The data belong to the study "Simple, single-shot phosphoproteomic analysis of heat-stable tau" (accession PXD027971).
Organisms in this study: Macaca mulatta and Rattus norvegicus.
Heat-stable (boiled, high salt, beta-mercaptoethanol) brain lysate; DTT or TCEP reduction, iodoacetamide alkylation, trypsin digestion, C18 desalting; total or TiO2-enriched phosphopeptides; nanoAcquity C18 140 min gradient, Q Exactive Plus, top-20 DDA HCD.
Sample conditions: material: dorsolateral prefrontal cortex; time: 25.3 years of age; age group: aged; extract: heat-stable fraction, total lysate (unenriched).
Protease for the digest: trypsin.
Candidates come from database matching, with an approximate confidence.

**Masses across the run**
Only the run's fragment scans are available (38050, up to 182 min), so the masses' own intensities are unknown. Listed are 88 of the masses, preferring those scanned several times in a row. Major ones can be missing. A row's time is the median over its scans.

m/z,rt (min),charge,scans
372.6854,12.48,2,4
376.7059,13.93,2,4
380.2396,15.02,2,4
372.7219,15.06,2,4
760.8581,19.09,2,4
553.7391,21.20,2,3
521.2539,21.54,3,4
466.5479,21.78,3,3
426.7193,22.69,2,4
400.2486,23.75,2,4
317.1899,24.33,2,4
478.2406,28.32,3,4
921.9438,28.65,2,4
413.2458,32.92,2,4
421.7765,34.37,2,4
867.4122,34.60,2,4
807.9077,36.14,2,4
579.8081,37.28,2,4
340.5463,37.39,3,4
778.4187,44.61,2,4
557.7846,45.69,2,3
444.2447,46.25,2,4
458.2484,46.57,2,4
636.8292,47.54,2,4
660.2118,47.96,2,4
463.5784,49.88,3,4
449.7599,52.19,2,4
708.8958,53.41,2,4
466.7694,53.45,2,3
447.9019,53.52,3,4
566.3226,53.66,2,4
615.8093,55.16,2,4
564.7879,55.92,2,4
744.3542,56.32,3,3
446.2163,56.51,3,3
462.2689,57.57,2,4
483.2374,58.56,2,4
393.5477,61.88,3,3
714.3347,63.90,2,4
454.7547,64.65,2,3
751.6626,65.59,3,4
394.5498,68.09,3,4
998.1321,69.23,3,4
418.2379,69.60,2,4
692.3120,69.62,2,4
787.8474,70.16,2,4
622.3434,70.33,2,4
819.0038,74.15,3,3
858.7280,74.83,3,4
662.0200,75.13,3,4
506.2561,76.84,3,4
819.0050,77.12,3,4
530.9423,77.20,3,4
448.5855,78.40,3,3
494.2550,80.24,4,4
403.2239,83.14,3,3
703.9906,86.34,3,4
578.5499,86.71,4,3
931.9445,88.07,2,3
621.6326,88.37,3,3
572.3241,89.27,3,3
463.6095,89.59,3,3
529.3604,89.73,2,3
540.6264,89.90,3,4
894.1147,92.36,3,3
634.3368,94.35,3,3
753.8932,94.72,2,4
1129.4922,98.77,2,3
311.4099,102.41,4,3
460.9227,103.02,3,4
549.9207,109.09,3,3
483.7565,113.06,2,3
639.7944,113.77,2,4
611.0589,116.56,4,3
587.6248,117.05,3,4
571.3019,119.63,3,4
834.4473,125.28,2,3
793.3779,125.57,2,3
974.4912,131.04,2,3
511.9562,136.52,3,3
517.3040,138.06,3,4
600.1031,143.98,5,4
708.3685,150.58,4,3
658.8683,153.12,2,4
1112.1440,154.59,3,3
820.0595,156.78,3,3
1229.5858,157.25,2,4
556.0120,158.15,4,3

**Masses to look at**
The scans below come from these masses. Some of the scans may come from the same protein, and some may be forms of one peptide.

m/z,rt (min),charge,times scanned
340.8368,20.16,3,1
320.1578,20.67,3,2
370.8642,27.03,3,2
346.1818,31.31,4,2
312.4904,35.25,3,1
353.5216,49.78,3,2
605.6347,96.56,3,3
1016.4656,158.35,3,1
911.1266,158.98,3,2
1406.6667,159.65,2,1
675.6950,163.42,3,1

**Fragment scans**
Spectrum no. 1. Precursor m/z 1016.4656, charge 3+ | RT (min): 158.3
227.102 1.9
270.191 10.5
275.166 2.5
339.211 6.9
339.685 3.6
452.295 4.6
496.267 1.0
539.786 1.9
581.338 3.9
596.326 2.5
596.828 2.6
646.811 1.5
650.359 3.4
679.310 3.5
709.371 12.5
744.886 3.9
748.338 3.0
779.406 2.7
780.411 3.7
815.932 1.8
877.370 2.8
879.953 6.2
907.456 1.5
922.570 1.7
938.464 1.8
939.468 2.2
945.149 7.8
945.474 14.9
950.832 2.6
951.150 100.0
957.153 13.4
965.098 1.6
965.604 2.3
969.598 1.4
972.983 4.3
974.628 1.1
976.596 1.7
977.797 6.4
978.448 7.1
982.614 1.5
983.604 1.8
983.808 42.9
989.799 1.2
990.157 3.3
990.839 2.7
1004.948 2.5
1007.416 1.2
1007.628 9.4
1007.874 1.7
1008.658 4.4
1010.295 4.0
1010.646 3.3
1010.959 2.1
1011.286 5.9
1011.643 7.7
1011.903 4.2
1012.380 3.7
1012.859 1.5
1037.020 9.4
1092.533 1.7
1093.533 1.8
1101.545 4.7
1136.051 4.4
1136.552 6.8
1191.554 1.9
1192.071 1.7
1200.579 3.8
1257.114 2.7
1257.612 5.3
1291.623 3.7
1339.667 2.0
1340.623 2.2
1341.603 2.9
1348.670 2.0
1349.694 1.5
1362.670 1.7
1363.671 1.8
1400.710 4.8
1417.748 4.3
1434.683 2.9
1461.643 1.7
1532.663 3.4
Explained peaks: b2 270.191; y4²⁺ 275.166; b3-H3PO4 339.211; y5²⁺ 339.685; b4-H3PO4 452.295; y8²⁺ 496.267; y9²⁺ 539.786; b5-H3PO4 581.338; y10²⁺ 596.326; y10²⁺+i 596.828; b5 679.310; y12²⁺ 709.371; y13²⁺ 744.886; b6-H3PO4 748.338; y14²⁺ 780.411; y15²⁺ 815.932; b7-H3PO4 877.370; y17²⁺ 879.953; y19²⁺ 972.983; precursor-H3PO4³⁺ 983.808; y21²⁺ 1037.020; y22-H2O²⁺ 1092.533; y22²⁺ 1101.545; y23-H3PO4²⁺ 1136.051; y23-H3PO4²⁺+i 1136.552; y24-H3PO4²⁺ 1200.579; y25-H3PO4²⁺ 1257.114; y25-H3PO4²⁺+i 1257.612; y26-H3PO4²⁺ 1340.623; y12-NH3 1400.710; y12 1417.748; b15-H3PO4 1461.643; b16-H3PO4 1532.663
ID: RLS[+79.9663]LES[+79.9663]EGAGEGAAAAPELSALEEAFRR
Estimated probability: 99%
Runners-up: none in contention
Source protein: Tubulin polymerization-promoting protein (TPPP, F6YD17)

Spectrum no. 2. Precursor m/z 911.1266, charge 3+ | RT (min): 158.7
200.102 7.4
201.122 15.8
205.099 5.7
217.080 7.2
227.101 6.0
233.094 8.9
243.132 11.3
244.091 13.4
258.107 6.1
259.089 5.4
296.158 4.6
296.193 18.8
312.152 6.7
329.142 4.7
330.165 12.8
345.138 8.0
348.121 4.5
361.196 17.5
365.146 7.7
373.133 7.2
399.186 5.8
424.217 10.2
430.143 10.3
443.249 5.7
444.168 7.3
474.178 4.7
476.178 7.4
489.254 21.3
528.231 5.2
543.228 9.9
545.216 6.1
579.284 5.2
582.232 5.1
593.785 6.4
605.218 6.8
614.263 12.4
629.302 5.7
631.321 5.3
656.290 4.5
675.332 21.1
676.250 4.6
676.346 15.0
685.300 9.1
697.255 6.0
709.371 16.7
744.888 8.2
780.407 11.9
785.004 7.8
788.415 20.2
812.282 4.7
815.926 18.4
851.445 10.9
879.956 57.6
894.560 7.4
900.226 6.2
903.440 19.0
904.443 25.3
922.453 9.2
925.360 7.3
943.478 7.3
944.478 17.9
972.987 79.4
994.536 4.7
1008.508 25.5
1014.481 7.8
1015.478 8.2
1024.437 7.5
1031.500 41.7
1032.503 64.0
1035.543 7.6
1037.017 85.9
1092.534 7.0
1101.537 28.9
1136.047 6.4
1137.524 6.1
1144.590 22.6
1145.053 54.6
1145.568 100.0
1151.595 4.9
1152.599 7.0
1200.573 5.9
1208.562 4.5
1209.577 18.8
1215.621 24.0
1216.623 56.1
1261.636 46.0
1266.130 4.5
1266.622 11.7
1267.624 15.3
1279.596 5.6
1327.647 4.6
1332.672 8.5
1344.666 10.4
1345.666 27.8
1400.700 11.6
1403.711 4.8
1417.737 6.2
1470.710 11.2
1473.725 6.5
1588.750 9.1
Compared with scan 1, the neutral mass is about 316.02 Da lighter. The peaks in common include scan 1's y12²⁺, y13²⁺, y14²⁺, y15²⁺, y17²⁺, y19²⁺, y21²⁺ and y22²⁺.
Explained peaks: int GAA 200.102; b2 201.122; int GEG 244.091; int EGA 258.107; b3-H2O 296.193; int SLE-H2O 312.152; int EGAA 329.142; int SLE 330.165; int SEGA 345.138; b4 443.249; y12²⁺ 709.371; y13²⁺ 744.888; y14²⁺ 780.407; y15²⁺ 815.926; y16²⁺ 851.445; y17²⁺ 879.956; y18²⁺ 944.478; y19²⁺ 972.987; y20²⁺ 1008.508; y21²⁺ 1037.017; y22-H2O²⁺ 1092.534; y22²⁺ 1101.537; y23-H2O²⁺ 1136.047; y23²⁺ 1145.053; y24-H2O²⁺ 1200.573; y24²⁺ 1209.577; y12-NH3 1400.700; y12 1417.737
ID: LSLESEGAGEGAAAAPELSALEEAFRR
Estimated probability: 99%
Runners-up: none in contention
Source protein: Tubulin polymerization-promoting protein (TPPP, F6YD17)

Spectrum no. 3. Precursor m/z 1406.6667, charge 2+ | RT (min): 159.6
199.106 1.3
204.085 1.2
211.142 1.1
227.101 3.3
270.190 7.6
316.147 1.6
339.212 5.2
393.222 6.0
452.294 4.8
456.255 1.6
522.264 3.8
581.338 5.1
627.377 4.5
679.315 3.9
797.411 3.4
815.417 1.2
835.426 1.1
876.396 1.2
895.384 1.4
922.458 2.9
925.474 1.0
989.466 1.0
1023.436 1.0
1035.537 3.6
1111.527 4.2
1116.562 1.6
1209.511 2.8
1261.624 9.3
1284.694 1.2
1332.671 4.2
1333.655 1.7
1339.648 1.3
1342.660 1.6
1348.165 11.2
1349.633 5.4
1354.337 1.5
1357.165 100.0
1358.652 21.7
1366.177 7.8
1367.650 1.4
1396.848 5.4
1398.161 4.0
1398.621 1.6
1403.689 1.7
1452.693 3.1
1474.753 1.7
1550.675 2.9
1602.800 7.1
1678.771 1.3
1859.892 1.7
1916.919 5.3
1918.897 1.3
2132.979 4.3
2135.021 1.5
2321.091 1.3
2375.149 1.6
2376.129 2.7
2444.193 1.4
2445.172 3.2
Explained peaks: int PE-CO 199.106; int PE 227.101; b2 270.190; b3-H3PO4 339.212; y3 393.222; b4-H3PO4 452.294; y4 522.264; b5-H3PO4 581.338; b5 679.315; b7-H3PO4 797.411; y7 835.426; b7 895.384; y8 922.458; b9-H3PO4 925.474; b9 1023.436; y9 1035.537; b11-H3PO4 1111.527; b11 1209.511; y11 1261.624; y12 1332.671; precursor-H3PO4²⁺ 1357.165; y13 1403.689; b16-H3PO4 1452.693; y14 1474.753; b16 1550.675; y16 1602.800; b18-H3PO4 1678.771; y19 1859.892; y20 1916.919; y22 2132.979; b24-H3PO4 2321.091; y24 2375.149
ID: RLS[+79.9663]LESEGAGEGAAAAPELSALEEAFR picked at isotope +1
Estimated probability: 99%
Runners-up: none in contention
Source protein: Tubulin polymerization-promoting protein (TPPP, F6YD17)

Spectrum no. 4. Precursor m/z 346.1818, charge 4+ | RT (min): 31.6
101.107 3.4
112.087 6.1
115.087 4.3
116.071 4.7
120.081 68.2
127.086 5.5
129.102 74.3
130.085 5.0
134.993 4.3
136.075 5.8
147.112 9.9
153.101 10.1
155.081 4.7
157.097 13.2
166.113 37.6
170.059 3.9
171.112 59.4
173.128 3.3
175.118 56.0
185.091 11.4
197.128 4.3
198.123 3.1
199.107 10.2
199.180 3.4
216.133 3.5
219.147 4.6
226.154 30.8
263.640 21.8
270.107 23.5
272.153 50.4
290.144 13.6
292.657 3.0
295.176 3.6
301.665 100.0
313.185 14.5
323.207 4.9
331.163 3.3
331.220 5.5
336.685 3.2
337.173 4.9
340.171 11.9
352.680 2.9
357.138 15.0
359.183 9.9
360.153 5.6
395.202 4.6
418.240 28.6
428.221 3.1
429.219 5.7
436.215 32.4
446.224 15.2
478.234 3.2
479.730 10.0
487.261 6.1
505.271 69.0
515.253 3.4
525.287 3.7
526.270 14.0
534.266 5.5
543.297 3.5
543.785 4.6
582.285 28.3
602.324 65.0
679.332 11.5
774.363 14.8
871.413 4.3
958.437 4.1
Explained peaks: imm(K) 101.107; imm(R-NH3) 112.087; int PG-CO 127.086; int PG 155.081; int SP-CO 157.097; a2 171.112; y1 175.118; int SP 185.091; int KS-H2O 198.123; b2 199.107; int KS 216.133; int PK 226.154; int PGD 270.107; y2 290.144; y5-H2O²⁺ 292.657; int PKS-H2O 295.176; y5²⁺ 301.665; int PKS 313.185; int PPK 323.207; int SPGD 357.138; y6²⁺ 359.183; y11³⁺ 395.202; y3 418.240; y8²⁺ 436.215; y9²⁺ 479.730; y4-H2O 487.261; y4 505.271; y10²⁺ 543.785; int PKSPGD 582.285; y5 602.324; y7 774.363; y8 871.413
ID: TPPKSPGDPSKDR
Estimated probability: 99%
Runners-up: none in contention
Source protein: Tubulin polymerization-promoting protein (TPPP, F6YD17)

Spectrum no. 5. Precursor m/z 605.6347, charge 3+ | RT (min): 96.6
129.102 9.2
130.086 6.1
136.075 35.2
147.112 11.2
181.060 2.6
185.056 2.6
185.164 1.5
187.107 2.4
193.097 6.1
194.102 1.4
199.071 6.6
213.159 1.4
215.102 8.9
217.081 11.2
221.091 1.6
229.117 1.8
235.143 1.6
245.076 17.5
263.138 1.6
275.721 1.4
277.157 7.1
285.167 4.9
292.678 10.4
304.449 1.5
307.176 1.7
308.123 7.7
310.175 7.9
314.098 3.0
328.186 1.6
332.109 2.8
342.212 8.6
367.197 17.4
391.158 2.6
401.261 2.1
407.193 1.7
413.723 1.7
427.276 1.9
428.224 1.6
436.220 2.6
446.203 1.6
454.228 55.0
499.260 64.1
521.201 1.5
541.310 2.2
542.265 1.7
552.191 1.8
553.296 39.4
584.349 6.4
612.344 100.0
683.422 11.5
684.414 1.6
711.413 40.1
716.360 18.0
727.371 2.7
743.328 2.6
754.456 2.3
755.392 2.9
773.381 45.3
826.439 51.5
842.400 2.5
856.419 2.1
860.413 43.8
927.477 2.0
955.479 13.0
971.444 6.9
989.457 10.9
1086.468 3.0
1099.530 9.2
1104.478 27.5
Explained peaks: y1-H2O 129.102; y1-NH3 130.086; imm(Y) 136.075; y1 147.112; int LV-CO 185.164; int VS 187.107; int GY-CO 193.097; int GY-CO+i 194.102; int ES-H2O 199.071; int LV 213.159; int VD 215.102; int ES 217.081; int GY 221.091; int DL 229.117; int YV-CO 235.143; int DE 245.076; int YV 263.138; b3 285.167; int SGY 308.123; y2 310.175; int DES-H2O 314.098; int VDL 328.186; int DES 332.109; y3 367.197; int SGYV 407.193; b8²⁺ 413.723; int GRVD 428.224; y4-H2O 436.220; y4 454.228; b5 499.260; y5 553.296; a6 584.349; b6 612.344; a7 683.422; b7 711.413; y6 716.360; y7 773.381; b8 826.439; y8-H2O 842.400; y8 860.413; b9 955.479; y9-H2O 971.444; y9 989.457; y10-H2O 1086.468; b11 1099.530; y10 1104.478
ID: AGRVDLVDESGYVSGYK
Estimated probability: 99%
Runners-up: none in contention
Source protein: Tubulin polymerization-promoting protein (TPPP, F6YD17)

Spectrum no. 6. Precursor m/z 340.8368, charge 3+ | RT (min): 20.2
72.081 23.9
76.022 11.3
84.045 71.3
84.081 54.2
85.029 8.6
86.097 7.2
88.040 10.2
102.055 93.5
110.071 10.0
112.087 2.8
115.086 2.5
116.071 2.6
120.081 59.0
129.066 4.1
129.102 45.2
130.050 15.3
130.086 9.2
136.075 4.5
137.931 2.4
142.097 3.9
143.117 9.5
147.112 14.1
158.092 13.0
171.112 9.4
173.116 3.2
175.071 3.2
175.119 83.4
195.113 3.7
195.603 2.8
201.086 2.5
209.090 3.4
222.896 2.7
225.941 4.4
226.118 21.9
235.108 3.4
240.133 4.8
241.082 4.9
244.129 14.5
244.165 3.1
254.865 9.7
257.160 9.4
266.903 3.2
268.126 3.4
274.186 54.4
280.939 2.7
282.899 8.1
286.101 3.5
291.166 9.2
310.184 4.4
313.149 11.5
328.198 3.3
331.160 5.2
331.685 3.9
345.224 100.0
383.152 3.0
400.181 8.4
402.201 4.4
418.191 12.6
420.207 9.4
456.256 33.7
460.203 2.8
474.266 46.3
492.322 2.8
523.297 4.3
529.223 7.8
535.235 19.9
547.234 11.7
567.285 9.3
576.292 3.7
Explained peaks: imm(V) 72.081; imm(E-H2O) 84.045; imm(K-NH3) 84.081; a1 88.040; imm(E) 102.055; imm(R-NH3) 112.087; int AV-CO 143.117; y1-NH3 158.092; int AV 171.112; y3²⁺ 173.116; int SS 175.071; y1 175.119; b4-NH3²⁺ 201.086; b2-H2O 226.118; b2 244.129; y2-NH3 257.160; y2 274.186; b3-H2O 313.149; y3-NH3 328.198; b3 331.160; y3 345.224; b4-H2O 400.181; b4 418.191; y4-H2O 456.256; y4 474.266; b5-H2O 529.223; b5 547.234
ID: DKSSEEAVR
Estimated probability: 99%
Runners-up: none in contention
Source protein: Tubulin polymerization-promoting protein (TPPP, F6YD17)

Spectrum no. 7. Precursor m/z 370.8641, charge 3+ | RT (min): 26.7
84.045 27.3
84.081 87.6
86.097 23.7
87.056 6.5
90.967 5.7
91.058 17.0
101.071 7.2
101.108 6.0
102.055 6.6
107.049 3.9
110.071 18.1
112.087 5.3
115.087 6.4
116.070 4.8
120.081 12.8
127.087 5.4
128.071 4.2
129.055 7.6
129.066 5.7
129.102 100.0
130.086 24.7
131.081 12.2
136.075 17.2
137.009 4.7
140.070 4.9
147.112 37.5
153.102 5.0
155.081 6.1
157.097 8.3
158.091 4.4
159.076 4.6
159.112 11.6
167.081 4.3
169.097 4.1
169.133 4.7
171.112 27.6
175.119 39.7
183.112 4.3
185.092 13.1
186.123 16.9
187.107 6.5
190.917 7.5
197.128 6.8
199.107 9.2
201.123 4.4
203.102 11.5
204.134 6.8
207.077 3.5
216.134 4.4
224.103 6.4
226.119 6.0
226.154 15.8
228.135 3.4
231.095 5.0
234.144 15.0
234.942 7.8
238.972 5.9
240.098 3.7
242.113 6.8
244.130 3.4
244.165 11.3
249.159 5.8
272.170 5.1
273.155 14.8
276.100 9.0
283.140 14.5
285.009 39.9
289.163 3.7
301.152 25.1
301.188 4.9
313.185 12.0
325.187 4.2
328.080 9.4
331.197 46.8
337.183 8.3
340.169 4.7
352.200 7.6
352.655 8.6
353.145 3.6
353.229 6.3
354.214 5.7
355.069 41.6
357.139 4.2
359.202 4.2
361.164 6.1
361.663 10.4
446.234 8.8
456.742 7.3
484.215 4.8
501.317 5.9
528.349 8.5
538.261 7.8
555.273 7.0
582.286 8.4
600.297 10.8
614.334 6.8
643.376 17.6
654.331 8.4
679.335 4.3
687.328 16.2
Relative to scan 4, the neutral mass is about 271.13 Da lighter. Shared peaks include scan 4's b2. Shifted by that mass: that scan's y3 to 147.112 (y1 here), y4 to 234.144 (y2 here), y5 to 331.197 (y3 here), y8 to 600.297 (y6 here).
Explained peaks: imm(K-NH3) 84.081; imm(K) 101.108; y1-H2O 129.102; y1-NH3 130.086; y1 147.112; y3-H2O²⁺ 157.097; a2 171.112; b2 199.107; y2-H2O 216.134; y2 234.144; y3-H2O 313.185; y3 331.197; y10³⁺ 337.183; y9²⁺ 456.742; y6-H2O 582.286; y6 600.297; y7 687.328
ID: TPPKSPGDPSK
Estimated probability: 99%
Runners-up: none in contention
Source protein: Tubulin polymerization-promoting protein (TPPP, F6YD17)

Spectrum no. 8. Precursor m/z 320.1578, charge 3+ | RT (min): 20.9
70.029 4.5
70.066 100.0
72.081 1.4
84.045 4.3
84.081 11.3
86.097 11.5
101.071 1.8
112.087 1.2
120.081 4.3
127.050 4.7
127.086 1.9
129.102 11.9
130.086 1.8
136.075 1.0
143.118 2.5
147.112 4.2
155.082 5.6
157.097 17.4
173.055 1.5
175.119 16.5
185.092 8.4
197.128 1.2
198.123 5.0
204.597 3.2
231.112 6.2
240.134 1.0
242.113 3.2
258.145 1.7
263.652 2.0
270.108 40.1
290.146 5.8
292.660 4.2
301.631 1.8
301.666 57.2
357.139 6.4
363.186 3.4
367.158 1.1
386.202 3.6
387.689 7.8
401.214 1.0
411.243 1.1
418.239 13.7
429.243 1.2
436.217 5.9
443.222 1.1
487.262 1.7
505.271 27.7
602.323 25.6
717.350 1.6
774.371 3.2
Compared with scan 4, the neutral mass is about 423.25 Da lighter. Shared peaks include scan 4's y1, y2, y3, y4, y5, y5²⁺, y7 and y8²⁺.
Explained peaks: imm(P) 70.066; imm(K-NH3) 84.081; imm(R-NH3) 112.087; int PG-CO 127.086; int PG 155.082; a2 157.097; int GD 173.055; y1 175.119; b2 185.092; b3 242.113; int PGD 270.108; y2 290.146; y5-H2O²⁺ 292.660; y5²⁺ 301.666; b4 357.139; int PGDP 367.158; y7²⁺ 387.689; y3-NH3 401.214; y3 418.239; y8²⁺ 436.217; y4-H2O 487.262; y4 505.271; y5 602.323; y6 717.350; y7 774.371
ID: SPGDPSKDR
Estimated probability: 99%
Runners-up: none in contention
Source protein: Tubulin polymerization-promoting protein (TPPP, F6YD17)

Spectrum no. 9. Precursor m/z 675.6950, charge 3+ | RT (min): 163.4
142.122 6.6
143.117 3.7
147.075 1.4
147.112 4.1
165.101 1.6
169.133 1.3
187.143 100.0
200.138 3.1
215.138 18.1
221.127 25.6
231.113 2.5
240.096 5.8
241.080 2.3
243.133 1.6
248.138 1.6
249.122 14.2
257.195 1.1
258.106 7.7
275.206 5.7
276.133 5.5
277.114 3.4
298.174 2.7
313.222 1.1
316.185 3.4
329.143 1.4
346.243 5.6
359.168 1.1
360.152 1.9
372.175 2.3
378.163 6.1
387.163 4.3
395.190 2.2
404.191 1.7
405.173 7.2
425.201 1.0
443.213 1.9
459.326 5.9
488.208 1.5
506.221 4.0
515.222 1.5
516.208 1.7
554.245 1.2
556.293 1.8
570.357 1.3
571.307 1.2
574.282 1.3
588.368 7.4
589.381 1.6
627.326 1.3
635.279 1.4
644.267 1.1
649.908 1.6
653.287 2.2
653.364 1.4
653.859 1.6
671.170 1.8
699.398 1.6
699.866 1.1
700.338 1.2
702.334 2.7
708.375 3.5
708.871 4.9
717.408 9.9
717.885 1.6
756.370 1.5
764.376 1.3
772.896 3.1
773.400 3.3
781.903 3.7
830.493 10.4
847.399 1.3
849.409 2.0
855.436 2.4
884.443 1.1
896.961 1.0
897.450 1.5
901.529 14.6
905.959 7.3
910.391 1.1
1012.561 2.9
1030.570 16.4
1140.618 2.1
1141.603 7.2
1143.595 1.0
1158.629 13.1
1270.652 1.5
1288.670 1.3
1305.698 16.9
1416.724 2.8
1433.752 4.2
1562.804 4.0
Explained peaks: y1 147.112; a2 187.143; int AK 200.138; b2 215.138; int TF-CO 221.127; int TF-H2O 231.113; int EQ-H2O 240.096; int LE 243.133; int QF-CO 248.138; int TF 249.122; y2-H2O 257.195; int EQ 258.106; y2 275.206; int QF 276.133; int FE 277.114; b3-H2O 298.174; int LAK 313.222; b3 316.185; int QEA 329.143; y3 346.243; int TFE-H2O 360.152; int LEE 372.175; int TFE 378.163; int FEQ-H2O 387.163; int QFQ 404.191; int FEQ 405.173; int EALE 443.213; y4 459.326; int TFEQ 506.221; y5-H2O 570.357; y10-NH3²⁺ 571.307; b5-H2O 574.282; y5 588.368; y6-H2O 699.398; y12-H2O²⁺ 708.375; y12-NH3²⁺ 708.871; y6 717.408; y13-H2O²⁺ 772.896; y13-H2O²⁺+i 773.400; y13²⁺ 781.903; y7 830.493; b7-H2O 849.409; y14²⁺ 855.436; y15-H2O²⁺ 896.961; y15-NH3²⁺ 897.450; y8 901.529; y15²⁺ 905.959; y9-H2O 1012.561; y9 1030.570; y10-H2O 1140.618; y10-NH3 1141.603; y10 1158.629; y11-NH3 1288.670; y11 1305.698; y12-NH3 1416.724; y12 1433.752; y13 1562.804
ID: TITFEQFQEALEELAKK
Estimated probability: 90%
Runners-up: none in contention
Source protein: Tubulin polymerization-promoting protein (TPPP, F6YD17)

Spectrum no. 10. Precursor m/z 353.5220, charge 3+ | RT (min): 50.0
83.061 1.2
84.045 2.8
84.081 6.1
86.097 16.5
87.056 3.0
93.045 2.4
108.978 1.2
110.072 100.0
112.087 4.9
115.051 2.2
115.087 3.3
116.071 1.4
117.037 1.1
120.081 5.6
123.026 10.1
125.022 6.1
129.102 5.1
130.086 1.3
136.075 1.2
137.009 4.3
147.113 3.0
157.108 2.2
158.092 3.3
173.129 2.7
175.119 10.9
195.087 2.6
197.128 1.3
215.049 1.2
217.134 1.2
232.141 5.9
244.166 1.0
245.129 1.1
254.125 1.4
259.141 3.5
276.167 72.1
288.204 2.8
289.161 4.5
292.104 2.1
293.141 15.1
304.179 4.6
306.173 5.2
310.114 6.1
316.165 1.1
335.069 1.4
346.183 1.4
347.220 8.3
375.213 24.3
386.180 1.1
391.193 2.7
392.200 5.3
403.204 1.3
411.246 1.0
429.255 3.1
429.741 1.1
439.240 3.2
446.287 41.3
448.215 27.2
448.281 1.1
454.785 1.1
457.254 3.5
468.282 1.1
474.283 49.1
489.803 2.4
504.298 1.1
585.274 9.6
Explained peaks: imm(H) 110.072; imm(R-NH3) 112.087; imm(F) 120.081; y1-H2O 157.108; y1-NH3 158.092; y1 175.119; int HG 195.087; y2-NH3 259.141; y2 276.167; y5²⁺ 293.141; b2 304.179; b5²⁺ 306.173; int HGD 310.114; a3 347.220; b3 375.213; y3 391.193; b7²⁺ 392.200; a4 446.287; y4 448.215; b4-NH3 457.254; b4 474.283; y5 585.274
ID: RFAVHGDTR
Estimated probability: 99%
Runners-up: none in contention
Source protein: Tubulin polymerization-promoting protein (TPPP, F6YD17)

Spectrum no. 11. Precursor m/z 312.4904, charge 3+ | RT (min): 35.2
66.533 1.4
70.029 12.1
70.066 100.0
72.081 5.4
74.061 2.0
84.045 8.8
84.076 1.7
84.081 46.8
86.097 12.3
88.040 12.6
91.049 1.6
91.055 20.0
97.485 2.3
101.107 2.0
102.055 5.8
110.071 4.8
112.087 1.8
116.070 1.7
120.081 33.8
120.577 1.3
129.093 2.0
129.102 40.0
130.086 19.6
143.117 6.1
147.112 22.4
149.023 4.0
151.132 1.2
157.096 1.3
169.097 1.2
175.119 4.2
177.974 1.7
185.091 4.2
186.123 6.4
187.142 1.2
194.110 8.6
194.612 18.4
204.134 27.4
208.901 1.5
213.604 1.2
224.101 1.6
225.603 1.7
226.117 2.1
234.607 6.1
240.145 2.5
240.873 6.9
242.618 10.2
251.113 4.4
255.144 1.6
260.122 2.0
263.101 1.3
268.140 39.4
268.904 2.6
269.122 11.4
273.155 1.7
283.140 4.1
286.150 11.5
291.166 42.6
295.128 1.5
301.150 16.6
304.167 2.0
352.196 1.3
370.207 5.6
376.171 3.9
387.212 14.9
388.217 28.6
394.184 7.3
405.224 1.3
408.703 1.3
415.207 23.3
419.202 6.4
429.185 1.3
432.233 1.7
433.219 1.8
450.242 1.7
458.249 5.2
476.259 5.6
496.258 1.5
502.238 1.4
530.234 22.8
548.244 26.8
Explained peaks: imm(P) 70.066; y1²⁺ 74.061; imm(E-H2O) 84.045; imm(K-NH3) 84.081; imm(D) 88.040; imm(K) 101.107; a1 102.055; imm(R-NH3) 112.087; imm(F) 120.081; y1-H2O 129.102; y1-NH3 130.086; y1 147.112; int PS-CO 157.096; int PS 185.091; y2-H2O 186.123; y4²⁺ 194.612; y2 204.134; int FD 263.101; b2-H2O 268.140; b2-NH3 269.122; y3-H2O 273.155; b2 286.150; y3 291.166; y4-H2O 370.207; y4 388.217; a3 405.224; b3-H2O 415.207; int RFD 419.202; b3 433.219; b4-H2O 530.234; b4 548.244
ID: ERFDPSGK
Estimated probability: 99%
Runners-up: none in contention
Source protein: Tubulin polymerization-promoting protein (TPPP, F6YD17)

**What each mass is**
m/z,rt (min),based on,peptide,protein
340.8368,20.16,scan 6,DKSSEEAVR,TPPP
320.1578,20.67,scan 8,SPGDPSKDR,TPPP
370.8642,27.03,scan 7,TPPKSPGDPSK,TPPP
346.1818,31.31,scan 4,TPPKSPGDPSKDR,TPPP
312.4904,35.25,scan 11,ERFDPSGK,TPPP
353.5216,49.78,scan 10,RFAVHGDTR,TPPP
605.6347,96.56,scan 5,AGRVDLVDESGYVSGYK,TPPP
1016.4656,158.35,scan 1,RLS[+79.9663]LES[+79.9663]EGAGEGAAAAPELSALEEAFRR,TPPP
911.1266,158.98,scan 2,LSLESEGAGEGAAAAPELSALEEAFRR,TPPP
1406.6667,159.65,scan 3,RLS[+79.9663]LESEGAGEGAAAAPELSALEEAFR picked at isotope +1,TPPP
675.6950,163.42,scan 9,TITFEQFQEALEELAKK,TPPP

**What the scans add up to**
- Scans 1, 2, 3, 4, 5, 6, 7, 8, 9, 10 and 11: 11 peptides of Tubulin polymerization-promoting protein (TPPP, F6YD17). These scans cover residues 14-26, 30-65, 110-126, 130-138, 178-185 and 190-206 of its 219 residues.